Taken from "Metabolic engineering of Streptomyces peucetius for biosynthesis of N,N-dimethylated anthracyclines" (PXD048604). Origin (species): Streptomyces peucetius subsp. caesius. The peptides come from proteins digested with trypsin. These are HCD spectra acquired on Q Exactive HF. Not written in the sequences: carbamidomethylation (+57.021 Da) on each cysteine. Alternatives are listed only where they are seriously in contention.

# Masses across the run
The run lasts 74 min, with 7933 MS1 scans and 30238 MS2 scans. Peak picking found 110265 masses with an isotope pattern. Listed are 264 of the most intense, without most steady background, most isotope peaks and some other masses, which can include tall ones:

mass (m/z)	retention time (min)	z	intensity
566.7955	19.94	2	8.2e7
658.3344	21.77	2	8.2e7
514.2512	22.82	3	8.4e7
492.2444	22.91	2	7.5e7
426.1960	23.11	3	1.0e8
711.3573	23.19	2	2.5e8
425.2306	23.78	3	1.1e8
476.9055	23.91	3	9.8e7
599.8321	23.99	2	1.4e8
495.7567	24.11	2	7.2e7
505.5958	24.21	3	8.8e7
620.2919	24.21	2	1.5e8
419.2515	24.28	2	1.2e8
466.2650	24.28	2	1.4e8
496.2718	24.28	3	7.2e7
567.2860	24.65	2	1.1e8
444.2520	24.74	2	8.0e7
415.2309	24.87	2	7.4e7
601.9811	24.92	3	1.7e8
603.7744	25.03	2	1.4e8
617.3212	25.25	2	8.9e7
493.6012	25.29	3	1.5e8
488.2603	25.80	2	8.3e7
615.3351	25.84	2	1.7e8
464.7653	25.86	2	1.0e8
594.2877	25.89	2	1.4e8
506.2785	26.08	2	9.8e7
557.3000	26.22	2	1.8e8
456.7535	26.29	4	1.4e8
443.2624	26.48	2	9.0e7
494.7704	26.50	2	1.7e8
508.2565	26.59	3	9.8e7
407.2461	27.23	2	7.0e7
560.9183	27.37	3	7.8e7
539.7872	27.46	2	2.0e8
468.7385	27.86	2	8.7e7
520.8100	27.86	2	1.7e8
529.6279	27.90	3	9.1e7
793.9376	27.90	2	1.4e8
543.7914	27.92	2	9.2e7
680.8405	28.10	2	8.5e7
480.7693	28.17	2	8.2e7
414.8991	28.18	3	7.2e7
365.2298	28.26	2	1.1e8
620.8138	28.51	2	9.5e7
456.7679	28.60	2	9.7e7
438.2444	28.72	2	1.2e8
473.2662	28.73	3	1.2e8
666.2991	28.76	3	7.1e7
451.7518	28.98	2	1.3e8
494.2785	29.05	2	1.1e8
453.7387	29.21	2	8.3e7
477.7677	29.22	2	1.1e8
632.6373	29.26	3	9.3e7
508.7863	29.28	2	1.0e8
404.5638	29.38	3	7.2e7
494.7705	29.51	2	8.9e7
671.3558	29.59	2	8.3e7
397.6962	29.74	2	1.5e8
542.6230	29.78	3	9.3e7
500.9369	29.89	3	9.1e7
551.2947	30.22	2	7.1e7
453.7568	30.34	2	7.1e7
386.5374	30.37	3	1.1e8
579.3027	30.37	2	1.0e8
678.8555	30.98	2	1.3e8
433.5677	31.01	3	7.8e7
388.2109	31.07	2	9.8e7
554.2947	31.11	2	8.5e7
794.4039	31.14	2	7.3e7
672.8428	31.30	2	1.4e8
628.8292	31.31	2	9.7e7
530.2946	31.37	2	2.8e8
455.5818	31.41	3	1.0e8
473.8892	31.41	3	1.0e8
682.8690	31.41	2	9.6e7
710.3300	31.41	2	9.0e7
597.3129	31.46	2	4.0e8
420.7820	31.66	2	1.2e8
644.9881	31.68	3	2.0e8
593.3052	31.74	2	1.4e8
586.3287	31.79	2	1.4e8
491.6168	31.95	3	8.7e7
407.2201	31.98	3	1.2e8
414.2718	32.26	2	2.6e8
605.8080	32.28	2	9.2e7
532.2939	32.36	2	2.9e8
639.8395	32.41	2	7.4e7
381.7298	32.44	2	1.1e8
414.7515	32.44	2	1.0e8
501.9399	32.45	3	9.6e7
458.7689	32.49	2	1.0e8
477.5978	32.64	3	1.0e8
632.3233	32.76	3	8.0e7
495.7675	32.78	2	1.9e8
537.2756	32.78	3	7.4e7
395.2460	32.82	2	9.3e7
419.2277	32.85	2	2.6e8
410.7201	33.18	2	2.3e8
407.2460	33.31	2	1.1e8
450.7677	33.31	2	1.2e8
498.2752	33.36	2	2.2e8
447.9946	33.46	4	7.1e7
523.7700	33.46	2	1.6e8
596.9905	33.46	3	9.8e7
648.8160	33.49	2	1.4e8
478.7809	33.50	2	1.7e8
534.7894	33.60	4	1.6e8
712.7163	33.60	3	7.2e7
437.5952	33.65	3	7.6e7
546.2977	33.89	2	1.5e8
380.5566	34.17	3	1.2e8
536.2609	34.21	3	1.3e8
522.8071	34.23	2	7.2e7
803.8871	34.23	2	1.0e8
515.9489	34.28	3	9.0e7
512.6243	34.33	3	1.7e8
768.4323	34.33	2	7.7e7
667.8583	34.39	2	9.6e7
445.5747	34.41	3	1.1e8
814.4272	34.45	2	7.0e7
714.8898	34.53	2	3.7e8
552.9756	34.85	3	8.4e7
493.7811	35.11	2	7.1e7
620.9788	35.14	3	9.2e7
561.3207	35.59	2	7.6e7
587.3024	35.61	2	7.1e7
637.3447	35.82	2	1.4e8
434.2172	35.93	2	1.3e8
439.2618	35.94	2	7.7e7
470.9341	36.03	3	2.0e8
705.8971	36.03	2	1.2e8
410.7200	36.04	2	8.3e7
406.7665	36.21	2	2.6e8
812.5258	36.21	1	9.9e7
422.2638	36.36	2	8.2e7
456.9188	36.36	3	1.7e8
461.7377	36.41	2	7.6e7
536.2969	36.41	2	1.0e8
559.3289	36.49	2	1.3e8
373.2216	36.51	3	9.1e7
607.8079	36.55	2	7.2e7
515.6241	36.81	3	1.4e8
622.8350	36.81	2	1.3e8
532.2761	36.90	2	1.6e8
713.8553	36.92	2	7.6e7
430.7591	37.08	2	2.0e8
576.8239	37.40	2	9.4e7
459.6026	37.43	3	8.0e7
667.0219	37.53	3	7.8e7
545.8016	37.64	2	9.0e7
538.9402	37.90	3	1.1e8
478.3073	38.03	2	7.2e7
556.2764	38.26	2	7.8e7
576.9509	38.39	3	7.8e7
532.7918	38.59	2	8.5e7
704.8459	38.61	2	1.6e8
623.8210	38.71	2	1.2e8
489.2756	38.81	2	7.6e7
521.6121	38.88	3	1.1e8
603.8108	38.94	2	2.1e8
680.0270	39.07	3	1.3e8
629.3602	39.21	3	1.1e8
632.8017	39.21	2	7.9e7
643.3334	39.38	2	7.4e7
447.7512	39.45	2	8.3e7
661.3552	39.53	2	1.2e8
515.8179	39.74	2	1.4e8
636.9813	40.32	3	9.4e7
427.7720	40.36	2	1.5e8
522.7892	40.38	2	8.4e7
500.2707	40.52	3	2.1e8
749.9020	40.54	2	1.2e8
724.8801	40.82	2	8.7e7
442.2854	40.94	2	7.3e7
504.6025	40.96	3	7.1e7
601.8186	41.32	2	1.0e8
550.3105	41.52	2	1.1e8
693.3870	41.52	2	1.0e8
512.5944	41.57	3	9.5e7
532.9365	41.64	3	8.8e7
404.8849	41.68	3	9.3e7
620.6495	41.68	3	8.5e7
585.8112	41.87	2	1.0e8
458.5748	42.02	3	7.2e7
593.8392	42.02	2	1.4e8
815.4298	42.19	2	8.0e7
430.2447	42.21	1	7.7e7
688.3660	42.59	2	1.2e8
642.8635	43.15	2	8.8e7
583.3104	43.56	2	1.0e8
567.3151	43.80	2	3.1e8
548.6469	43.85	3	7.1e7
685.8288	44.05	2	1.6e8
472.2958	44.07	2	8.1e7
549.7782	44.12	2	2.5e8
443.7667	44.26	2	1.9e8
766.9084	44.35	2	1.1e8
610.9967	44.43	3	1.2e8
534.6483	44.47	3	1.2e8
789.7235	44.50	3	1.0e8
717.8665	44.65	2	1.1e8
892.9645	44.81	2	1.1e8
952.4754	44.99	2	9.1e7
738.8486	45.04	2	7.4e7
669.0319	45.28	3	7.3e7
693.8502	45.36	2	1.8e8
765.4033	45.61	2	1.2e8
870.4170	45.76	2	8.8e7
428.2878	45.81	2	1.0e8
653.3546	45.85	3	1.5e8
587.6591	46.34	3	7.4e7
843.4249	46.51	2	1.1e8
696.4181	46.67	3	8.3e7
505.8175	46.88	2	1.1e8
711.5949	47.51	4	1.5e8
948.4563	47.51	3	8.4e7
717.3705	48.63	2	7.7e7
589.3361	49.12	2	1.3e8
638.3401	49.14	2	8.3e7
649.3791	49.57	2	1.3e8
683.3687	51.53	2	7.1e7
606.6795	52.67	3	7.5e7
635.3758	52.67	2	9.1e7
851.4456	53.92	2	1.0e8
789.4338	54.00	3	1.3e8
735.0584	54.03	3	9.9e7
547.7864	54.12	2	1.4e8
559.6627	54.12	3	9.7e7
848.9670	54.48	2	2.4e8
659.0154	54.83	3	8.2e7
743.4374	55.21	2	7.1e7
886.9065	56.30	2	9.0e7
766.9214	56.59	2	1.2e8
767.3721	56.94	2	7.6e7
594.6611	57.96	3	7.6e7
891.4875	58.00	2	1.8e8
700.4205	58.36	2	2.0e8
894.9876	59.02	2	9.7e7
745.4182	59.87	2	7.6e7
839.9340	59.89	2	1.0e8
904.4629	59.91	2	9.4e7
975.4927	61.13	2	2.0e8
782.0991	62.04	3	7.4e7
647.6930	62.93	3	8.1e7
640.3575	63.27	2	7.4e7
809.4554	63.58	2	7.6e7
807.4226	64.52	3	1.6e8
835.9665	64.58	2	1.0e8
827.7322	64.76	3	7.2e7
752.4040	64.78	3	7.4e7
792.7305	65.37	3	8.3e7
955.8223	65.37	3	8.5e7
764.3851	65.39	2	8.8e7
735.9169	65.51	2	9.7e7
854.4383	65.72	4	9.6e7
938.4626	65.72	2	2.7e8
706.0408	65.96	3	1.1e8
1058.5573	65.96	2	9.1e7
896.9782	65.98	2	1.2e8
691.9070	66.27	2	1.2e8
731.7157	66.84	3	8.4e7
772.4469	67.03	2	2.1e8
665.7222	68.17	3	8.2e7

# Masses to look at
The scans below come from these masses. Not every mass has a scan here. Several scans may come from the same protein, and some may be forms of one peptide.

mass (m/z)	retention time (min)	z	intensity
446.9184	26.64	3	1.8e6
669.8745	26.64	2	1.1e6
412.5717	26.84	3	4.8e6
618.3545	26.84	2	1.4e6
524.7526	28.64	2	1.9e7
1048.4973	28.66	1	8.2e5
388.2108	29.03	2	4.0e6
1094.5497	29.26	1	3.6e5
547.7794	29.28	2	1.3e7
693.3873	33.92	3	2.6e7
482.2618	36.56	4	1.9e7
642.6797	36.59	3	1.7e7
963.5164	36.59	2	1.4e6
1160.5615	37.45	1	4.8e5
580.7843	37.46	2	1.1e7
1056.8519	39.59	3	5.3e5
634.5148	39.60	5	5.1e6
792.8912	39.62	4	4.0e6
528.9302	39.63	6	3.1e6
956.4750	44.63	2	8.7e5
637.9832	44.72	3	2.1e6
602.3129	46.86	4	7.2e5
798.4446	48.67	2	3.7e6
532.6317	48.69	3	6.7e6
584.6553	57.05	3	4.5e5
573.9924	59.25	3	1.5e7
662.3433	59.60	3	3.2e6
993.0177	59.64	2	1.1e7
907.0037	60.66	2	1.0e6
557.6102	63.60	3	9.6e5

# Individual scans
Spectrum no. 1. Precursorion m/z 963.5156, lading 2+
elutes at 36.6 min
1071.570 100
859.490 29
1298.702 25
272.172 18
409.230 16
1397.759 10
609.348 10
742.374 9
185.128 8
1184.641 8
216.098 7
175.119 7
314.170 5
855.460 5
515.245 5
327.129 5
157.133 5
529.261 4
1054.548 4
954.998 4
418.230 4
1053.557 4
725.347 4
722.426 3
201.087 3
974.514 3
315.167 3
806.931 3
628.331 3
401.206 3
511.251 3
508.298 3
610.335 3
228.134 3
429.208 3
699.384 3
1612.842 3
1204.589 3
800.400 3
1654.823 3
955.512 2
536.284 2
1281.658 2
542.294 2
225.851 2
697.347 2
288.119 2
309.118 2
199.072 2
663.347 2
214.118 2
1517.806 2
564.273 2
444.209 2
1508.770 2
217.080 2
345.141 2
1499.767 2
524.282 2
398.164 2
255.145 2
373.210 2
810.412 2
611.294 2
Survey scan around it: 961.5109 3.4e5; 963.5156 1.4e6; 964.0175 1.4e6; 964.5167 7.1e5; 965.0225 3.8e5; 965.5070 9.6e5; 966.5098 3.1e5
Putative peptide: IAESQVNIPDHITVHPR
Confidence: 99%
Explained peaks: 1071.570 y9 | 859.490 y7 | 1298.702 y11 | 272.172 y2 | 409.230 y3 | 1397.759 y12 | 609.348 y5 | 742.374 b7 | 185.128 b2 | 1184.641 y10 | 216.098 internal SQ | 175.119 y1 | 314.170 b3 | 855.460 b8 | 327.129 internal ESQ-H2O | 157.133 a2 | 529.261 b5 | 1054.548 y9-NH3 | 954.998 p-NH3^2+ | 1053.557 y9-H2O | 725.347 b7-NH3 | 722.426 y6 | 201.087 internal AE | 974.514 y8 | 315.167 internal SQV | 806.931 y14^2+ | 628.331 b6 | 401.206 b4 | 511.251 b5-H2O | 508.298 y4 | 228.134 internal QV | 429.208 internal SQVN | 699.384 y12^2+ | 1612.842 y14 | 1204.589 b11 | 536.284 y9^2+ | 1281.658 y11-NH3 | 288.119 internal AES | 199.072 internal ES-H2O | 663.347 internal PDHITV | 214.118 internal VN | 1517.806 b14 | 564.273 internal PDHIT | 444.209 internal ESQV | 217.080 internal ES | 345.141 internal ESQ | 1499.767 b14-H2O | 255.145 y2-NH3 | 373.210 a4 | 611.294 b6-NH3

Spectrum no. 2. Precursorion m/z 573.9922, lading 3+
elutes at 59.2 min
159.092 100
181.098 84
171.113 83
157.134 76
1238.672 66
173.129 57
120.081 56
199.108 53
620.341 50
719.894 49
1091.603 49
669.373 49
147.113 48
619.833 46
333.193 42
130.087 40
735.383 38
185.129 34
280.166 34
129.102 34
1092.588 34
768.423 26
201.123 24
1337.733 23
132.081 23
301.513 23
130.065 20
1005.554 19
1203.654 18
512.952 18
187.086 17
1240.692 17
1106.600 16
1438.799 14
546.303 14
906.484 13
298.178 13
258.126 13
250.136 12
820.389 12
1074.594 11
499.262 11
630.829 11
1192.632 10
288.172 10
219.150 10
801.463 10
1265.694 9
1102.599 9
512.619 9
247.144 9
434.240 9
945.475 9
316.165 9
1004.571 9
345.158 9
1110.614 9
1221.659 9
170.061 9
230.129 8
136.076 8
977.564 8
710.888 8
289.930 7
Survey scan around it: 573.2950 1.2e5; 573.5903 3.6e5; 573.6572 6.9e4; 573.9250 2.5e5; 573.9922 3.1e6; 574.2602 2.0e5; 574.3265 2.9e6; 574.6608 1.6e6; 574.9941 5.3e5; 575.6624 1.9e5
Putative peptide: IAPTVFSLRPGFTWK
Confidence: 70%
Close rivals: IAPTVFSIRPGFTWK (25%)
These differ only by I and L, which have the same mass.
Explained peaks (first sequence): 159.092 Imm-W | 181.098 internal PT-H2O | 171.113 internal PT-CO | 157.134 a2 | 1238.672 y10 | 173.129 internal TV-CO | 120.081 Imm-F | 199.108 internal PT | 719.894 y12^2+ | 1091.603 y9 | 669.373 y11^2+ | 147.113 y1 | 619.833 y10^2+ | 333.193 y2 | 130.087 y1-NH3 | 735.383 y6 | 185.129 b2 | 280.166 internal PTV-H2O | 129.102 y1-H2O | 768.423 y13^2+ | 201.123 internal TV | 1337.733 y11 | 1438.799 y12 | 546.303 y9^2+ | 298.178 internal PTV | 219.150 internal VF-CO | 512.619 y13^3+ | 247.144 internal VF | 434.240 y3 | 316.165 y2-NH3 | 1004.571 y8 | 710.888 y12-H2O^2+

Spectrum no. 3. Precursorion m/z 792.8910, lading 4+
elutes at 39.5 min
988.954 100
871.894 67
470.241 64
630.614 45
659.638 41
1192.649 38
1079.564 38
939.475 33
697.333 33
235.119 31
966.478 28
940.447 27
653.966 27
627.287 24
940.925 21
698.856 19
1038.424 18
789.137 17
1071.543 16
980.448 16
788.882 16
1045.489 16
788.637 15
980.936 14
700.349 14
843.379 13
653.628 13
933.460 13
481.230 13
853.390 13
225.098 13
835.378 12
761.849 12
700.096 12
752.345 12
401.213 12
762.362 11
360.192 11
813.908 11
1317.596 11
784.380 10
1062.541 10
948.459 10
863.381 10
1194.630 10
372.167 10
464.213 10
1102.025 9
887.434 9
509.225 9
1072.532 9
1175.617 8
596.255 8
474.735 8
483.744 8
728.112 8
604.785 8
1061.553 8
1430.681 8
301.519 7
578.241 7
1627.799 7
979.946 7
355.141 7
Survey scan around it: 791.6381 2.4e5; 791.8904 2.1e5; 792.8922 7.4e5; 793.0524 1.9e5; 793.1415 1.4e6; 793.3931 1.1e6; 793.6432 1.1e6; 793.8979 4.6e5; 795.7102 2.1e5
Putative peptide: WGQHSGVTLLLPHGYEGQGPDHSSARPER
Confidence: 99%
Explained peaks: 988.954 y18^2+ | 871.894 y16^2+ | 470.241 y8^2+ | 659.638 y18^3+ | 1192.649 b11 | 1079.564 b10 | 939.475 y8 | 697.333 y13^2+ | 235.119 internal PH | 966.478 b9 | 627.287 y17^3+ | 789.137 p-NH3^4+ 2nd isotope | 980.448 y18-NH3^2+ | 788.882 p-NH3^4+ isotope | 1045.489 y19^2+ | 788.637 p-NH3^4+ | 700.349 y26^4+ isotope | 843.379 y15^2+ | 481.230 a4 | 853.390 b8 | 225.098 internal HS | 835.378 b8-H2O | 761.849 y14^2+ | 700.096 y26^4+ | 752.345 b7 | 401.213 y3 | 1062.541 b10-NH3 | 948.459 b9-H2O | 863.381 y16-NH3^2+ | 372.167 b3 | 1102.025 y20^2+ | 887.434 y25^3+ | 509.225 b4 | 1175.617 b11-NH3 | 596.255 b5 | 474.735 b9-H2O^2+ | 483.744 b9^2+ | 604.785 y11^2+ | 1061.553 b10-H2O | 578.241 b5-H2O | 979.946 y18-H2O^2+ | 355.141 b3-NH3

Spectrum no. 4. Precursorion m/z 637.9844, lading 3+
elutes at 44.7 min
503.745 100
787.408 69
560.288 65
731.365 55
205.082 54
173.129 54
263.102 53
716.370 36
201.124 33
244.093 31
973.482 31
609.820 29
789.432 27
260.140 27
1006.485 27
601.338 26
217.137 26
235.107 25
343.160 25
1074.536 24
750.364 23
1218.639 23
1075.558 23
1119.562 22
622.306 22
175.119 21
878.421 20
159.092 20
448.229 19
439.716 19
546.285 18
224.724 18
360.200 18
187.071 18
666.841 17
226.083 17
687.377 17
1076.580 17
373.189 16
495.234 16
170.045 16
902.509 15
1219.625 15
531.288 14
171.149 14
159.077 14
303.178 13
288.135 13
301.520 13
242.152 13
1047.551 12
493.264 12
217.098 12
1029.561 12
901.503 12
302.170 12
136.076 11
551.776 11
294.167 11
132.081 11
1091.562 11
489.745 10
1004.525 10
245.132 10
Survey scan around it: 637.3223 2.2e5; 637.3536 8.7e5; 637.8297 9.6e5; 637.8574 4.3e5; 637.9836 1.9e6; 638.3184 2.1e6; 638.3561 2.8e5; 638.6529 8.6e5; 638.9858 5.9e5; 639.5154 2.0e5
Putative peptide: RHQAEQQQLVNEVFDA
Confidence: 99%
Explained peaks: 503.745 b8^2+ | 560.288 b9^2+ | 731.365 b12^2+ | 205.082 y2 | 609.820 b10^2+ | 1006.485 b8 | 343.160 internal VNE | 750.364 b6 | 1218.639 b10 | 1119.562 b9 | 622.306 b5 | 878.421 b7 | 439.716 b7^2+ | 187.071 y2-H2O | 666.841 b11^2+ | 495.234 b8-NH3^2+ | 493.264 b4 | 551.776 b9-NH3^2+ | 294.167 b2

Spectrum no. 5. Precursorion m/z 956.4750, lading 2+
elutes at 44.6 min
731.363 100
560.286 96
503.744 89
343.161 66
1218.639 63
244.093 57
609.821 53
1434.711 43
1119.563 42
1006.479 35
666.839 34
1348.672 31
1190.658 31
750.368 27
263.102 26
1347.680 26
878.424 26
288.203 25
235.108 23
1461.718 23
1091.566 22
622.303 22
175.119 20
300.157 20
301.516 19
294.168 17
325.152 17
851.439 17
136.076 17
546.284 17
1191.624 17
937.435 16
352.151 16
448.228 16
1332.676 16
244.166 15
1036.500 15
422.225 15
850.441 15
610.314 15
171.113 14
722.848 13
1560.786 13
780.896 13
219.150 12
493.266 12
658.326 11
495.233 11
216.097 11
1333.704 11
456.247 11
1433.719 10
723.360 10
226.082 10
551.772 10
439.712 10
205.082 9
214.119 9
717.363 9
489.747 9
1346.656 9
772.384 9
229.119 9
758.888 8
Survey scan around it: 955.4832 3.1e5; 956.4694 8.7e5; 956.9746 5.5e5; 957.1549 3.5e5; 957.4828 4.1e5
Same neutral mass as scan 4, in a different charge state and at about the same time. Recurring here: scan 4's b8^2+, b9, b9^2+, b10, b10^2+, b11^2+, b12^2+ and y2.
Putative peptide: RHQAEQQQLVNEVFDA
Confidence: 99%
Explained peaks: 731.363 b12^2+ | 560.286 b9^2+ | 503.744 b8^2+ | 343.161 internal VNE | 1218.639 b10 | 244.093 internal NE | 609.821 b10^2+ | 1119.563 b9 | 1006.479 b8 | 666.839 b11^2+ | 750.368 b6 | 263.102 internal FD | 878.424 b7 | 235.108 internal FD-CO | 1461.718 b12 | 1091.566 a9 | 622.303 b5 | 294.168 b2 | 325.152 internal VNE-H2O | 352.151 y3 | 1332.676 b11 | 422.225 b3 | 722.848 b12-NH3^2+ | 1560.786 b13 | 780.896 b13^2+ | 493.266 b4 | 658.326 b11-NH3^2+ | 495.233 b8-NH3^2+ | 216.097 internal NE-CO | 456.247 internal LVNE | 1433.719 a12 | 226.082 internal NE-H2O | 551.772 b9-NH3^2+ | 205.082 y2 | 214.119 internal VN | 772.384 b13-NH3^2+ | 229.119 internal EV

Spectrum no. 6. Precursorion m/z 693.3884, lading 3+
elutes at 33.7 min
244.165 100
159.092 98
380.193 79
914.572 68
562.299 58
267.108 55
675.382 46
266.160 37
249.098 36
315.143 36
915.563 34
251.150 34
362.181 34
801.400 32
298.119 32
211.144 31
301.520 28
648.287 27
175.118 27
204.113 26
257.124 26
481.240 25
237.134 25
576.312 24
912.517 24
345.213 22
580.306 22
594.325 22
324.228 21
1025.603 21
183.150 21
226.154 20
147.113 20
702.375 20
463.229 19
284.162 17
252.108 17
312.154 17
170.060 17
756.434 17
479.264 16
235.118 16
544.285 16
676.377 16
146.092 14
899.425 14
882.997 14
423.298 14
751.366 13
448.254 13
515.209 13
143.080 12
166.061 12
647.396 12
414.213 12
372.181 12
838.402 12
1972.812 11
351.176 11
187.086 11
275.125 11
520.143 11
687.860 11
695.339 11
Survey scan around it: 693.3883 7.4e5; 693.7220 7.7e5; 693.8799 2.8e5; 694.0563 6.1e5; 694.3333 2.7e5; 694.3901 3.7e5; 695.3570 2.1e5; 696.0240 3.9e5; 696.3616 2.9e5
Putative peptide: WQVHNPHHKPLIVFTPK
Confidence: 99%
Explained peaks: 244.165 y2 | 159.092 Imm-W | 914.572 y8 | 315.143 b2 | 298.119 b2-NH3 | 648.287 b5-NH3 | 345.213 y3 | 324.228 internal PLI | 226.154 y2-H2O | 147.113 y1 | 899.425 b7 | 423.298 internal PLIV | 414.213 b3 | 351.176 internal VHN | 687.860 b11^2+

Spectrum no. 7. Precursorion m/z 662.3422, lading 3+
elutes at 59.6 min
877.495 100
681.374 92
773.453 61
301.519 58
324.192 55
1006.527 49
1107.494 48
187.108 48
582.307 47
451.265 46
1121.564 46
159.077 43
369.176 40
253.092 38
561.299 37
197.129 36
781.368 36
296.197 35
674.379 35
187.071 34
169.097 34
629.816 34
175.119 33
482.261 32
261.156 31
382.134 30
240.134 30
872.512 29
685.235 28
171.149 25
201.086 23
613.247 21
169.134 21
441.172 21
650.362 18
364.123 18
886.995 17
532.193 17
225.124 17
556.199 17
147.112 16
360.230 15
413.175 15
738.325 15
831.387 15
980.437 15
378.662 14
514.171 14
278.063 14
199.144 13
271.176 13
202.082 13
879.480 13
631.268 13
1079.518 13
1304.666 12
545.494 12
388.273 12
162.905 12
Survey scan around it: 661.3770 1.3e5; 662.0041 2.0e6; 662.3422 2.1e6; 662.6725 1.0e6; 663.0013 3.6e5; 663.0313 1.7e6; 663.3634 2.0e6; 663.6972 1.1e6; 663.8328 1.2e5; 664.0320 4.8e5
Putative peptide: DAEDTVPAAELVVLSNVNK isolated at M+1
Confidence: 90%
Explained peaks: 773.453 y7 | 159.077 a2 | 369.176 internal PAAE | 561.299 y5 | 674.379 y6 | 187.071 b2 | 482.261 internal PAAEL | 261.156 y2 | 240.134 internal PAA | 872.512 y8 | 613.247 b6-H2O | 532.193 b5 | 147.112 y1 | 360.230 y3 | 514.171 b5-H2O | 631.268 b6

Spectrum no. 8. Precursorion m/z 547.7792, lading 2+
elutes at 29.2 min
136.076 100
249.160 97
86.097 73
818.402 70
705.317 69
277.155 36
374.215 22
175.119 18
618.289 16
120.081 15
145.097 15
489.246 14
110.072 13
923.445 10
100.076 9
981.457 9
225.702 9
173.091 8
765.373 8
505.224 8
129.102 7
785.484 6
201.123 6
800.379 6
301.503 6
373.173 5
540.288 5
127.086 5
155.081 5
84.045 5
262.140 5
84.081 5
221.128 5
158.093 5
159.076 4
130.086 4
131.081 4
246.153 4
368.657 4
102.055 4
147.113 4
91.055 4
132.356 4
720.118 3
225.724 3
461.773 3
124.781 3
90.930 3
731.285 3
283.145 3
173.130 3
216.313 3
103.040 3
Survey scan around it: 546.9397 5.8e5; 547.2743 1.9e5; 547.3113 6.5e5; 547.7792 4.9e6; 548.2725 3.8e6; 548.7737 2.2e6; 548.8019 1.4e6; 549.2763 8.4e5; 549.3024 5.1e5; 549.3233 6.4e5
Putative peptide: LYLSEDQAR
Confidence: 99%
Explained peaks: 136.076 Imm-Y | 249.160 a2 | 86.097 Imm-L/I | 818.402 y7 | 705.317 y6 | 277.155 b2 | 374.215 y3 | 175.119 y1 | 618.289 y5 | 489.246 y4 | 981.457 y8 | 201.123 internal LS | 84.045 Imm-E-H2O | 158.093 y1-NH3 | 246.153 y2 | 102.055 Imm-E | 173.130 internal LS-CO

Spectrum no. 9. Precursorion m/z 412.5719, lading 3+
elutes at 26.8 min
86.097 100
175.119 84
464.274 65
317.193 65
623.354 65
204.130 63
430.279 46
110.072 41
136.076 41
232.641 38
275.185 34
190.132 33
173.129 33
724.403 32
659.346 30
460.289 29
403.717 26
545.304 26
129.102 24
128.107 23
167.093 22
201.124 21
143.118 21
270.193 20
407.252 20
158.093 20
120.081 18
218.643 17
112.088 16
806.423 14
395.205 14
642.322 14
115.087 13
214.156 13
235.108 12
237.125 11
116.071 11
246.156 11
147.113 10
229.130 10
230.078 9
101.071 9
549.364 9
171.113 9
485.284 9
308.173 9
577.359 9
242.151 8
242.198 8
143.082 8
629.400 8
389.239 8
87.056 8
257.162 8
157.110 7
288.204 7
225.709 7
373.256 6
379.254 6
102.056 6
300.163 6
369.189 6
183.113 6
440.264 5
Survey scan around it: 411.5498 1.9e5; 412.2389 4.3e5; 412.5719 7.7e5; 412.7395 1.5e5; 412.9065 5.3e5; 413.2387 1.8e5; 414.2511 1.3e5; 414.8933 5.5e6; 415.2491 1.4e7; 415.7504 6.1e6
Putative peptide: RLHGLNDIAAR
Confidence: 99%
Explained peaks: 86.097 Imm-L/I | 175.119 y1 | 464.274 b4 | 317.193 y3 | 204.130 b3^2+ | 430.279 y4 | 110.072 Imm-H | 232.641 b4^2+ | 659.346 y6 | 403.717 b7^2+ | 545.304 y5 | 143.118 internal GL-CO | 270.193 b2 | 407.252 b3 | 158.093 y1-NH3 | 112.088 Imm-R-NH3 | 806.423 b7 | 395.205 b7-NH3^2+ | 642.322 y6-NH3 | 115.087 internal AA-CO | 246.156 y2 | 229.130 y2-NH3 | 230.078 internal ND | 549.364 a5 | 171.113 internal GL | 308.173 internal LHG | 577.359 b5 | 242.198 a2 | 143.082 internal AA | 389.239 b3-H2O | 87.056 Imm-N | 157.110 y1-H2O | 379.254 a3 | 300.163 y3-NH3

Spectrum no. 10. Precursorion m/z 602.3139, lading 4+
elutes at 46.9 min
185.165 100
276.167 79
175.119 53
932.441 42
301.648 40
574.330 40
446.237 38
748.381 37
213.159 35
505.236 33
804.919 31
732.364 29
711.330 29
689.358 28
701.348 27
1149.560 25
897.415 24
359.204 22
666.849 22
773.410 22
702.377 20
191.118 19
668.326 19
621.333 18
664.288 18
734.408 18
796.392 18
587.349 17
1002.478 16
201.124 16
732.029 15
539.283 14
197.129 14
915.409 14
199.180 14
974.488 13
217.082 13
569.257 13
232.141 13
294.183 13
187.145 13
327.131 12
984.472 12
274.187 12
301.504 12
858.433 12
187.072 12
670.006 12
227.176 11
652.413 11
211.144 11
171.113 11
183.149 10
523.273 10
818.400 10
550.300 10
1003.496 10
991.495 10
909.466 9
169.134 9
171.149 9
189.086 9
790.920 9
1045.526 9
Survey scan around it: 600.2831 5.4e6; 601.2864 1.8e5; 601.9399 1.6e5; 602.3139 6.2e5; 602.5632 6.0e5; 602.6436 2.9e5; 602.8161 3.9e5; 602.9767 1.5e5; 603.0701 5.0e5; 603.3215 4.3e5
Putative peptide: VLADTLDRATGTFLNEDKSPSR
Confidence: 90%
Explained peaks: 185.165 a2 | 175.119 y1 | 932.441 y8 | 574.330 y5 | 446.237 y4 | 213.159 b2 | 732.364 y20^3+ isotope | 689.358 y6 | 359.204 y3 | 732.029 y20^3+ | 915.409 y8-NH3 | 670.006 y18^3+ | 523.273 y9^2+ | 818.400 y7 | 1045.526 y9

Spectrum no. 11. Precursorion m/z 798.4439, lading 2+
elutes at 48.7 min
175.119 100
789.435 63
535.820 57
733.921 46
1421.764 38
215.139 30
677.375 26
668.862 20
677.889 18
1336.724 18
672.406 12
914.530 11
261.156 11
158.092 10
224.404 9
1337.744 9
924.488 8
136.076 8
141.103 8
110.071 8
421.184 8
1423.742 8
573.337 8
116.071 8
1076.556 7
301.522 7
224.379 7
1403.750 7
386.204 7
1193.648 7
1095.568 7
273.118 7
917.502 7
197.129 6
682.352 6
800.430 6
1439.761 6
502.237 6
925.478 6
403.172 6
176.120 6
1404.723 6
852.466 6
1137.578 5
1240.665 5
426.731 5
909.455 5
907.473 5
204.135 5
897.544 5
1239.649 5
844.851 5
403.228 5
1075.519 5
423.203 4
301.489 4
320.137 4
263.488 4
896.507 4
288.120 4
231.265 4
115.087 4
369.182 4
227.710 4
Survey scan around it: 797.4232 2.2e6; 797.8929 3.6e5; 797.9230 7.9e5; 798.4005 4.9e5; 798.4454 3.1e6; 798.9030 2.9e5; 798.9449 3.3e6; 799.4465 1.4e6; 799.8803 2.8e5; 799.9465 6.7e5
Putative peptide: EIPADRLEVAVLDR
Confidence: 99%
Explained peaks: 175.119 y1 | 789.435 p-H2O^2+ | 535.820 y9^2+ | 733.921 y13^2+ | 1421.764 b13 | 215.139 a2 | 677.375 y12^2+ | 668.862 y12-NH3^2+ | 1336.724 y12-NH3 | 672.406 y6 | 914.530 y8 | 158.092 y1-NH3 | 924.488 b8 | 573.337 y5 | 1403.750 b13-H2O | 386.204 y3-NH3 | 1193.648 b11 | 273.118 y2-NH3 | 682.352 b6 | 403.228 y3

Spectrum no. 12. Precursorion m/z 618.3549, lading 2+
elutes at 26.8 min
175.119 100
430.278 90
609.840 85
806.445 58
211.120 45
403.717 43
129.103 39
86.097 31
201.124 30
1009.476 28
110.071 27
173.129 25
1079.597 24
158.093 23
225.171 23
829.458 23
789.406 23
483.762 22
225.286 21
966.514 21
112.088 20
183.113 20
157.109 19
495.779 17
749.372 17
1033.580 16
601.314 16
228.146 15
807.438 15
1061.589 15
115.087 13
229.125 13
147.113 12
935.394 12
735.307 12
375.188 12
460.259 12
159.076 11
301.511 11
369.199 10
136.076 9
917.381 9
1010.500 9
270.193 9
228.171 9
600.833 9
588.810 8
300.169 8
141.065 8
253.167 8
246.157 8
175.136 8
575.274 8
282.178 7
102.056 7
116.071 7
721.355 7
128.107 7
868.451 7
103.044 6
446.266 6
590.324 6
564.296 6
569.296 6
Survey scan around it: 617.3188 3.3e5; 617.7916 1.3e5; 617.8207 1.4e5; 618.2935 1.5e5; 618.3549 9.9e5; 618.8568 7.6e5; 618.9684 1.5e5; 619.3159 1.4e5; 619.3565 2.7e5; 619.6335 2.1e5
Same neutral mass as scan 9, in a different charge state and at about the same time. Recurring here: that scan's b2, b7^2+, y1, y2 and y4.
Putative peptide: RLHGLNDIAAR
Confidence: 99%
Explained peaks: 175.119 y1 | 430.278 y4 | 609.840 p-NH3^2+ | 403.717 b7^2+ | 86.097 Imm-L/I | 110.071 Imm-H | 1079.597 y10 | 158.093 y1-NH3 | 829.458 y8 | 789.406 b7-NH3 | 483.762 y9^2+ | 966.514 y9 | 112.088 Imm-R-NH3 | 157.109 y1-H2O | 495.779 b9^2+ | 228.146 y2-H2O | 1061.589 b10 | 460.259 b8^2+ | 270.193 b2 | 300.169 y3-NH3 | 253.167 b2-NH3 | 246.157 y2 | 446.266 b4-H2O

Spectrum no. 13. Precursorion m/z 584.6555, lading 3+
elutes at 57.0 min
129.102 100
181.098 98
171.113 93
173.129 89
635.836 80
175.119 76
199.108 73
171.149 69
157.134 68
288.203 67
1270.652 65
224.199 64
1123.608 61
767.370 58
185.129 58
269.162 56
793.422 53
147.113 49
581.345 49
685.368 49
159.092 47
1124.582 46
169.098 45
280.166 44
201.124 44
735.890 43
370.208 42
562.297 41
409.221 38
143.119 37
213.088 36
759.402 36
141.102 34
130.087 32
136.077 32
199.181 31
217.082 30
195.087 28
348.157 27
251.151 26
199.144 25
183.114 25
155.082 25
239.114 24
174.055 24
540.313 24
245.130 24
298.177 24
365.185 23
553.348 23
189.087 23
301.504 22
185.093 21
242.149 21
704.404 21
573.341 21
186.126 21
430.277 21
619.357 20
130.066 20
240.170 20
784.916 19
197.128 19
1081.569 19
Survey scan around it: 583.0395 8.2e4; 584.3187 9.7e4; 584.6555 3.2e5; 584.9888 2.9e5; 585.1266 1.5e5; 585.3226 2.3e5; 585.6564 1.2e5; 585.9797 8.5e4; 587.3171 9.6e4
Putative peptide: IAPTVFSLRPGFTW[Dioxidation]K
Confidence: 90%
Explained peaks: 129.102 y1-H2O | 635.836 y10^2+ | 157.134 a2 | 1270.652 y10 | 1123.608 y9 | 767.370 y6 | 185.129 b2 | 147.113 y1 | 685.368 y11^2+ | 159.092 Imm-W | 280.166 internal PTV-H2O | 735.890 y12^2+ | 562.297 y9^2+ | 130.087 y1-NH3 | 348.157 y2-NH3 | 298.177 internal PTV | 365.185 y2

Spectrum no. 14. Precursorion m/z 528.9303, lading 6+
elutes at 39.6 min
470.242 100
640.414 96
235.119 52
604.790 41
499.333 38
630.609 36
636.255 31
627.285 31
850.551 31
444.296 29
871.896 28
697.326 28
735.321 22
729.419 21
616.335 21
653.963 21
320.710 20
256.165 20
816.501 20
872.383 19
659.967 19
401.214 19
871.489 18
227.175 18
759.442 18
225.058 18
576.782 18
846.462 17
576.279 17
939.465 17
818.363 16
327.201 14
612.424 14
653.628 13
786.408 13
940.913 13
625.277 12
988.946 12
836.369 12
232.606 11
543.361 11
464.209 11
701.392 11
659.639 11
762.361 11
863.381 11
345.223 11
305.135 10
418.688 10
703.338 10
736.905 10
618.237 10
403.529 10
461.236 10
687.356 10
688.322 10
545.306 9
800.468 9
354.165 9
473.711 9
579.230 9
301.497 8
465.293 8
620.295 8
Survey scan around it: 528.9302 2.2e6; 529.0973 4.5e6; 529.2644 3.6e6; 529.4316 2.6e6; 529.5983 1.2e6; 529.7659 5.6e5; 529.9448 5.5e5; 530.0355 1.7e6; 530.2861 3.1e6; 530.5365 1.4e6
The same neutral mass as scan 3, in a different charge state and at about the same time. Shared peaks include scan 3's y8, y8^2+, y11^2+, y13^2+, y16^2+, y17^3+, y18^2+ and y18^3+.
Putative peptide: WGQHSGVTLLLPHGYEGQGPDHSSARPER
Confidence: 90%
Explained peaks: 470.242 y8^2+ | 604.790 y11^2+ | 636.255 b6-NH3 | 627.285 y17^3+ | 871.896 y16^2+ | 697.326 y13^2+ | 735.321 b7-NH3 | 401.214 y3 | 576.782 y10^2+ isotope | 576.279 y10^2+ | 939.465 y8 | 988.946 y18^2+ | 836.369 b8-NH3 | 659.639 y18^3+ | 863.381 y16-NH3^2+ | 418.688 b8-NH3^2+ | 403.529 y11^3+ | 461.236 y8-H2O^2+ | 688.322 y13-H2O^2+ | 579.230 b5-NH3

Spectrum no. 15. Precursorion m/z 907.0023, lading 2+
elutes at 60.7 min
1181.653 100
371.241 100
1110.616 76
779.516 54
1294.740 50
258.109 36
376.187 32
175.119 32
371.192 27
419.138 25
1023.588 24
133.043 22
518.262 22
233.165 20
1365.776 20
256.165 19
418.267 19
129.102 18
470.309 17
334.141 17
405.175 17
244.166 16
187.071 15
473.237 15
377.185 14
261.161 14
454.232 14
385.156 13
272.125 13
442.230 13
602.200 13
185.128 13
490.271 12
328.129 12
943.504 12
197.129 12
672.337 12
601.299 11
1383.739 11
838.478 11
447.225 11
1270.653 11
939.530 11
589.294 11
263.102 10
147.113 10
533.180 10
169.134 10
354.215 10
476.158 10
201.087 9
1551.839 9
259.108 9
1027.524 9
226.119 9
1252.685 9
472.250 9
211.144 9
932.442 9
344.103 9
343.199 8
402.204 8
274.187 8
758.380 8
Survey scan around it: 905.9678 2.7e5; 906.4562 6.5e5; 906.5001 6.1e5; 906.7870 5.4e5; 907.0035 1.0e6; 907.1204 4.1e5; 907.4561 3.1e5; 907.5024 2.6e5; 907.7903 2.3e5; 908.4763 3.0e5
Putative peptide: LFDAALASDEPVLVPVR isolated at M+1
Confidence: 99%
Explained peaks: 1181.653 y11 | 371.241 y3 | 1110.616 y10 | 779.516 y7 | 1294.740 y12 | 258.109 internal DAA | 376.187 b3 | 175.119 y1 | 371.192 internal DAAL | 1023.588 y9 | 518.262 b5 | 233.165 a2 | 1365.776 y13 | 256.165 internal AAL | 470.309 y4 | 334.141 internal FDA | 405.175 internal FDAA | 187.071 internal DA | 261.161 b2 | 185.128 internal AL | 197.129 internal PV | 447.225 b4 | 263.102 internal FD | 169.134 internal PV-CO | 354.215 y3-NH3 | 1551.839 y15 | 343.199 internal ALAS | 274.187 y2

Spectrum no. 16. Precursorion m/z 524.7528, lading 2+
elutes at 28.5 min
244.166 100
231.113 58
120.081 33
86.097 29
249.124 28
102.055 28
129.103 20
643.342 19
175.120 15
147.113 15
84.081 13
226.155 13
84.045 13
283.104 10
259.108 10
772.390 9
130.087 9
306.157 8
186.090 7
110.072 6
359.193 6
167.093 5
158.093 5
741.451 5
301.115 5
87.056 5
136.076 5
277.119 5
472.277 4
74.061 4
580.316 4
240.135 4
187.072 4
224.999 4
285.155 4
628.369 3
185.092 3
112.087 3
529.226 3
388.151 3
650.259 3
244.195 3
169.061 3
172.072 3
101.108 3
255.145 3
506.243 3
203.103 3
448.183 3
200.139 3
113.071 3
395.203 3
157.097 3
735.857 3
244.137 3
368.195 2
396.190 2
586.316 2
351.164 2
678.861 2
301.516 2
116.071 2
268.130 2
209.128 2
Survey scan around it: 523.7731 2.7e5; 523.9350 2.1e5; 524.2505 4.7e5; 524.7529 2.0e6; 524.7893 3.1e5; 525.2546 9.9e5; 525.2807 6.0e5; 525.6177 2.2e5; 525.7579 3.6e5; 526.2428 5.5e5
Putative peptide: EFEGNLDPK
Confidence: 99%
Explained peaks: 244.166 y2 | 120.081 Imm-F | 86.097 Imm-L/I | 249.124 a2 | 102.055 a1 | 129.103 y1-H2O | 643.342 y6 | 147.113 y1 | 84.081 Imm-K-NH3 | 226.155 y2-H2O | 84.045 Imm-E-H2O | 283.104 internal EGN-H2O | 259.108 b2-H2O | 772.390 y7 | 130.087 y1-NH3 | 359.193 y3 | 301.115 internal EGN | 87.056 Imm-N | 277.119 b2 | 472.277 y4 | 187.072 internal EG | 285.155 internal GNL | 388.151 b3-H2O | 169.061 internal EG-H2O | 172.072 internal GN | 101.108 Imm-K | 448.183 internal FEGN | 586.316 y5

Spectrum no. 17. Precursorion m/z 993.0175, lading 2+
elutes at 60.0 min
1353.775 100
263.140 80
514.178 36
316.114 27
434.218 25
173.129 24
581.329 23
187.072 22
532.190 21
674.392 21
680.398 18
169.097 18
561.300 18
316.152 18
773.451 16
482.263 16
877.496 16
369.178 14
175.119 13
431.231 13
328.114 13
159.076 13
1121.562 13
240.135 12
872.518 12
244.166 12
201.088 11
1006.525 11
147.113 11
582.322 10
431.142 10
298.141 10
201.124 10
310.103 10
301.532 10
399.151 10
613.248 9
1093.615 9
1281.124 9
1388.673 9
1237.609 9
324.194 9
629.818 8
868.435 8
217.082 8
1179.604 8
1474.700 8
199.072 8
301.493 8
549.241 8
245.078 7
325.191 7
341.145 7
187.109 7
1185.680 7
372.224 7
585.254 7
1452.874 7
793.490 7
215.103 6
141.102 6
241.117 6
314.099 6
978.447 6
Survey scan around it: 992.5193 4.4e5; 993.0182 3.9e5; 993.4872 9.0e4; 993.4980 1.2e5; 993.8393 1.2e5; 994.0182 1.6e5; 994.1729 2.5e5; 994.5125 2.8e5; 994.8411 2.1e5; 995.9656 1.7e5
Putative peptide: DAEDTVPAAELVVLSNVNK isolated at M+1
Confidence: 99%
Explained peaks: 1353.775 y13 | 514.178 b5-H2O | 316.114 b3 | 581.329 internal PAAELV | 187.072 b2 | 532.190 b5 | 674.392 y6 | 561.300 y5 | 316.152 internal DTV | 773.451 y7 | 482.263 internal PAAEL | 369.178 internal PAAE | 159.076 a2 | 240.135 internal PAA | 872.518 y8 | 147.113 y1 | 431.142 b4 | 298.141 internal DTV-H2O | 613.248 b6-H2O | 1185.680 y11

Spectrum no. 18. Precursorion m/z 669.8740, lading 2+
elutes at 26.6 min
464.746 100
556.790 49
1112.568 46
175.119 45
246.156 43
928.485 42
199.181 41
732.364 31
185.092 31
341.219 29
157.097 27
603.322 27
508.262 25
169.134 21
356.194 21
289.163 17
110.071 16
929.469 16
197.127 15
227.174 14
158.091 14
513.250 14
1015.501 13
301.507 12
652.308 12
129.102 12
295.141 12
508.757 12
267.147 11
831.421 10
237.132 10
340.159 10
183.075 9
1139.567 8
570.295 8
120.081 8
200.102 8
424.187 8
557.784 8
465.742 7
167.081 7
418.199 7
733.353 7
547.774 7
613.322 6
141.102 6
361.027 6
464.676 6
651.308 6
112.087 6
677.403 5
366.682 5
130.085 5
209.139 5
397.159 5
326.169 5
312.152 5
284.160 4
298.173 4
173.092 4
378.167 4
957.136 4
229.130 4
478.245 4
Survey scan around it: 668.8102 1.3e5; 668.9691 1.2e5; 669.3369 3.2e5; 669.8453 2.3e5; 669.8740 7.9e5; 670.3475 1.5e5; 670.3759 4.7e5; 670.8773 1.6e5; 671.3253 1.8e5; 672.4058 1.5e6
Putative peptide: ILPSPVEGKENR
Confidence: 99%
Explained peaks: 464.746 y8^2+ | 556.790 y10^2+ | 1112.568 y10 | 175.119 y1 | 928.485 y8 | 199.181 a2 | 732.364 y6 | 185.092 internal PS | 157.097 internal PS-CO | 603.322 y5 | 508.262 y9^2+ | 169.134 internal PV-CO | 289.163 y2 | 197.127 internal PV | 227.174 b2 | 158.091 y1-NH3 | 1015.501 y9 | 831.421 y7 | 167.081 internal PS-H2O | 418.199 y3 | 547.774 y10-H2O^2+ | 613.322 y11^2+ | 112.087 Imm-R-NH3 | 366.682 y6^2+ | 326.169 internal PVE | 284.160 internal SPV

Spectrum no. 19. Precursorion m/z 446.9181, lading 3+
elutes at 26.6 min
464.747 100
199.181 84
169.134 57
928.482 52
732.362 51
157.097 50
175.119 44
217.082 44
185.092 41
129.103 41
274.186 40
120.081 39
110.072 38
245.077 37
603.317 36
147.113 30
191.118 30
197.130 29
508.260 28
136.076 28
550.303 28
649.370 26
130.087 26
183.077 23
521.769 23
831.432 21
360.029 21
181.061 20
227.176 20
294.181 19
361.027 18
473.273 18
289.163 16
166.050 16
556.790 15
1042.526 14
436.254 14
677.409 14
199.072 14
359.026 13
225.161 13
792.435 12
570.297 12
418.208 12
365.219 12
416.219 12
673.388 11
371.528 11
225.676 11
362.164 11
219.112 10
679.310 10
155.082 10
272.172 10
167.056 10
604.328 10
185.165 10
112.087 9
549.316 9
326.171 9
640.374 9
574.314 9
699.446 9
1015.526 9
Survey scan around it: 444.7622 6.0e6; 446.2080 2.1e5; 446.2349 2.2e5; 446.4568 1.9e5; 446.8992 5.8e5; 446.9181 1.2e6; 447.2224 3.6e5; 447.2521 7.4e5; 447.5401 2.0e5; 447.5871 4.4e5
The same neutral mass as scan 18, at another charge and at about the same time. The peaks in common include that scan's y3, y5, y6, y7, y8, y8^2+, y9^2+ and y10^2+.
Putative peptide: ILPSPVEGKENR
Confidence: 99%
Explained peaks: 464.747 y8^2+ | 199.181 a2 | 928.482 y8 | 732.362 y6 | 175.119 y1 | 603.317 y5 | 508.260 y9^2+ | 831.432 y7 | 227.176 b2 | 289.163 y2 | 556.790 y10^2+ | 418.208 y3 | 416.219 y7^2+ | 371.528 y10^3+ | 604.328 y11-H2O^2+ | 112.087 Imm-R-NH3 | 326.171 internal PVE | 1015.526 y9

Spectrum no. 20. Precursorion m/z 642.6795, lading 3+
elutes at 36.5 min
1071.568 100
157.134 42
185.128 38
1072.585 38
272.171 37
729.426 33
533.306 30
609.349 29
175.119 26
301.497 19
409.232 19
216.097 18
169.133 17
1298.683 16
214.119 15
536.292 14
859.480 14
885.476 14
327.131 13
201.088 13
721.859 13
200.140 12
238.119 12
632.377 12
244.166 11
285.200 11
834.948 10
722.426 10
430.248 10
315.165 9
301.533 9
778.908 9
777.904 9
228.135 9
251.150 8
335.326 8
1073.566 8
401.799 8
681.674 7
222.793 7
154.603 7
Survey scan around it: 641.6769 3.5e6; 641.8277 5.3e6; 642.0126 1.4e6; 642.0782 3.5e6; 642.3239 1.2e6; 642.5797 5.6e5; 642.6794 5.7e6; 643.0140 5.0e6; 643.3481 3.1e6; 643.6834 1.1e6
The same neutral mass as scan 1, in a different charge state and at about the same time. The peaks in common include scan 1's y2, y3, y5, y6, y7, y9, y9^2+ and y11.
Putative peptide: IAESQVNIPDHITVHPR
Confidence: 99%
Explained peaks: 1071.568 y9 | 157.134 a2 | 185.128 b2 | 272.171 y2 | 609.349 y5 | 175.119 y1 | 409.232 y3 | 216.097 internal SQ | 1298.683 y11 | 214.119 internal VN | 536.292 y9^2+ | 859.480 y7 | 201.088 internal AE | 200.140 internal QV-CO | 722.426 y6 | 430.248 y7^2+ | 315.165 internal SQV | 228.135 internal QV | 251.150 internal HI

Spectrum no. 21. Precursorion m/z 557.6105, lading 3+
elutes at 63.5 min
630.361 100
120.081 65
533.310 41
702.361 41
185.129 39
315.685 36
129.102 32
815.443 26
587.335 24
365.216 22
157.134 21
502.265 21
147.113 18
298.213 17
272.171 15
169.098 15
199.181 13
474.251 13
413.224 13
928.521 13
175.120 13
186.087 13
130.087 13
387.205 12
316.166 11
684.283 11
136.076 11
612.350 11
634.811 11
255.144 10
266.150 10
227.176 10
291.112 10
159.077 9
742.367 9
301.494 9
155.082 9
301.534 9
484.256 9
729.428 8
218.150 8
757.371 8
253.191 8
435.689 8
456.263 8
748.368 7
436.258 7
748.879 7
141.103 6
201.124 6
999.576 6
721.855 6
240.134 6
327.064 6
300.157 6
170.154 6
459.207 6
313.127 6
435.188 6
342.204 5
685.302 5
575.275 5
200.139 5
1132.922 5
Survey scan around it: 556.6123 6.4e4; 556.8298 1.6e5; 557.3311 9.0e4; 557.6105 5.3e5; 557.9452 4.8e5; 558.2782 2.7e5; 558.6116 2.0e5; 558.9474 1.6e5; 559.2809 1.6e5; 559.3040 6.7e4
Putative peptide: not identified

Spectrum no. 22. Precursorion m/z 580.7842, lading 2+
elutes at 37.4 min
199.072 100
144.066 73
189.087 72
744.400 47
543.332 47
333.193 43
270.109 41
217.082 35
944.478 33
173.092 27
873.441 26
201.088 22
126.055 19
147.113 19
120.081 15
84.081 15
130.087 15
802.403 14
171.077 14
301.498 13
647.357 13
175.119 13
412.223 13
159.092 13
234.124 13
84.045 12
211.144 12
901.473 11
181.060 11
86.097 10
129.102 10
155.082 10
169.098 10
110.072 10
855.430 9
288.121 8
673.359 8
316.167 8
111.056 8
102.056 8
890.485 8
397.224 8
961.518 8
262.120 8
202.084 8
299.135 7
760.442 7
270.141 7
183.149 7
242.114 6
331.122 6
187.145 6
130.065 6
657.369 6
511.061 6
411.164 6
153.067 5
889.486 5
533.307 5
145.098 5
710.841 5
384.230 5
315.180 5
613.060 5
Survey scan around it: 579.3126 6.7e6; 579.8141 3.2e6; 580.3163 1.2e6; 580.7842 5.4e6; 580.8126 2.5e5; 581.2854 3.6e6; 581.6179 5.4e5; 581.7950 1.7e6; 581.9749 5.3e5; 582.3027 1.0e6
Putative peptide: DTAESNPLWK
Confidence: 99%
Explained peaks: 199.072 b2-H2O | 189.087 a2 | 744.400 y6 | 543.332 y4 | 333.193 y2 | 270.109 b3-H2O | 217.082 b2 | 944.478 y8 | 173.092 internal TA | 873.441 y7 | 201.088 internal AE | 147.113 y1 | 84.081 Imm-K-NH3 | 130.087 y1-NH3 | 159.092 Imm-W | 84.045 Imm-E-H2O | 211.144 internal PL | 86.097 Imm-L/I | 129.102 y1-H2O | 155.082 internal TA-H2O | 855.430 y7-H2O | 288.121 b3 | 316.167 y2-NH3 | 102.056 Imm-E | 397.224 internal PLW | 202.084 internal SN | 299.135 internal SNP | 183.149 internal PL-CO | 331.122 internal ESN | 657.369 y5 | 145.098 internal TA-CO | 315.180 y2-H2O

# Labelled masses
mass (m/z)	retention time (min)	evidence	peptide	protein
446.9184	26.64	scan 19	ILPSPVEGKENR	-
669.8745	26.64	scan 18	ILPSPVEGKENR	-
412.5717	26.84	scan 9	RLHGLNDIAAR	-
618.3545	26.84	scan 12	RLHGLNDIAAR	-
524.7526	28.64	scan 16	EFEGNLDPK	Multifunctional oxoglutarate decarboxylase/oxoglutarate dehydrogenase thiamine pyrophosphate-binding subunit/dihydrolipoyllysine-residue succinyltransferase subunit (A0ABY6IBF5)
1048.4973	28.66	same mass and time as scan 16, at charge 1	EFEGNLDPK	Multifunctional oxoglutarate decarboxylase/oxoglutarate dehydrogenase thiamine pyrophosphate-binding subunit/dihydrolipoyllysine-residue succinyltransferase subunit (A0ABY6IBF5)
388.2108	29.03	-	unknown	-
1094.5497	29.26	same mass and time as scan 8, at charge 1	LYLSEDQAR	Multifunctional oxoglutarate decarboxylase/oxoglutarate dehydrogenase thiamine pyrophosphate-binding subunit/dihydrolipoyllysine-residue succinyltransferase subunit (A0ABY6IBF5)
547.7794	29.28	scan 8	LYLSEDQAR	Multifunctional oxoglutarate decarboxylase/oxoglutarate dehydrogenase thiamine pyrophosphate-binding subunit/dihydrolipoyllysine-residue succinyltransferase subunit (A0ABY6IBF5)
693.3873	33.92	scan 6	WQVHNPHHKPLIVFTPK	Multifunctional oxoglutarate decarboxylase/oxoglutarate dehydrogenase thiamine pyrophosphate-binding subunit/dihydrolipoyllysine-residue succinyltransferase subunit (A0ABY6IBF5)
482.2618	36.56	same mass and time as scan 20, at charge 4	IAESQVNIPDHITVHPR	Multifunctional oxoglutarate decarboxylase/oxoglutarate dehydrogenase thiamine pyrophosphate-binding subunit/dihydrolipoyllysine-residue succinyltransferase subunit (A0ABY6IBF5)
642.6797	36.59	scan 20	IAESQVNIPDHITVHPR	Multifunctional oxoglutarate decarboxylase/oxoglutarate dehydrogenase thiamine pyrophosphate-binding subunit/dihydrolipoyllysine-residue succinyltransferase subunit (A0ABY6IBF5)
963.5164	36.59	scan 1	IAESQVNIPDHITVHPR	Multifunctional oxoglutarate decarboxylase/oxoglutarate dehydrogenase thiamine pyrophosphate-binding subunit/dihydrolipoyllysine-residue succinyltransferase subunit (A0ABY6IBF5)
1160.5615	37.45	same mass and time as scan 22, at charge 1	DTAESNPLWK	Iron-siderophore ABC transporter substrate-binding protein (A0ABY6I4B6)
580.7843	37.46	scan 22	DTAESNPLWK	Iron-siderophore ABC transporter substrate-binding protein (A0ABY6I4B6)
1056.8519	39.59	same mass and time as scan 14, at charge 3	WGQHSGVTLLLPHGYEGQGPDHSSARPER	Multifunctional oxoglutarate decarboxylase/oxoglutarate dehydrogenase thiamine pyrophosphate-binding subunit/dihydrolipoyllysine-residue succinyltransferase subunit (A0ABY6IBF5)
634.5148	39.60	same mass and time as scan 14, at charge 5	WGQHSGVTLLLPHGYEGQGPDHSSARPER	Multifunctional oxoglutarate decarboxylase/oxoglutarate dehydrogenase thiamine pyrophosphate-binding subunit/dihydrolipoyllysine-residue succinyltransferase subunit (A0ABY6IBF5)
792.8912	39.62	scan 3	WGQHSGVTLLLPHGYEGQGPDHSSARPER	Multifunctional oxoglutarate decarboxylase/oxoglutarate dehydrogenase thiamine pyrophosphate-binding subunit/dihydrolipoyllysine-residue succinyltransferase subunit (A0ABY6IBF5)
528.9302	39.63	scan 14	WGQHSGVTLLLPHGYEGQGPDHSSARPER	Multifunctional oxoglutarate decarboxylase/oxoglutarate dehydrogenase thiamine pyrophosphate-binding subunit/dihydrolipoyllysine-residue succinyltransferase subunit (A0ABY6IBF5)
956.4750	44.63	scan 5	RHQAEQQQLVNEVFDA	Multifunctional oxoglutarate decarboxylase/oxoglutarate dehydrogenase thiamine pyrophosphate-binding subunit/dihydrolipoyllysine-residue succinyltransferase subunit (A0ABY6IBF5)
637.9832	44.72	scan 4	RHQAEQQQLVNEVFDA	Multifunctional oxoglutarate decarboxylase/oxoglutarate dehydrogenase thiamine pyrophosphate-binding subunit/dihydrolipoyllysine-residue succinyltransferase subunit (A0ABY6IBF5)
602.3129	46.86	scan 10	VLADTLDRATGTFLNEDKSPSR	-
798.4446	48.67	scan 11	EIPADRLEVAVLDR	-
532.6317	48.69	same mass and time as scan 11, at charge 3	EIPADRLEVAVLDR	-
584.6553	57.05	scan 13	IAPTVFSLRPGFTW[Dioxidation]K	Iron-siderophore ABC transporter substrate-binding protein (A0ABY6I4B6)
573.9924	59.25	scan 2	IAPTVFSLRPGFTWK (I or L uncertain)	Iron-siderophore ABC transporter substrate-binding protein (A0ABY6I4B6)
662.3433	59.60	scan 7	DAEDTVPAAELVVLSNVNK isolated at M+1	-
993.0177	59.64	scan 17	DAEDTVPAAELVVLSNVNK isolated at M+1	-
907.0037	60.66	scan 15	LFDAALASDEPVLVPVR isolated at M+1	-
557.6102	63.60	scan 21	unknown	-

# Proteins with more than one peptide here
- Scans 1, 3, 4, 5, 6, 8, 14, 16 and 20: 6 peptides of Multifunctional oxoglutarate decarboxylase/oxoglutarate dehydrogenase thiamine pyrophosphate-binding subunit/dihydrolipoyllysine-residue succinyltransferase subunit (OGH68_24680, A0ABY6IBF5). These scans cover residues 603-611, 880-896, 965-973, 1030-1058, 1085-1101 and 1246-1261 of its 1261 residues.
- Scans 2, 13 and 22: 2 peptides of Iron-siderophore ABC transporter substrate-binding protein (OGH68_10130, A0ABY6I4B6). These scans cover residues 171-185 and 296-305 of its 345 residues.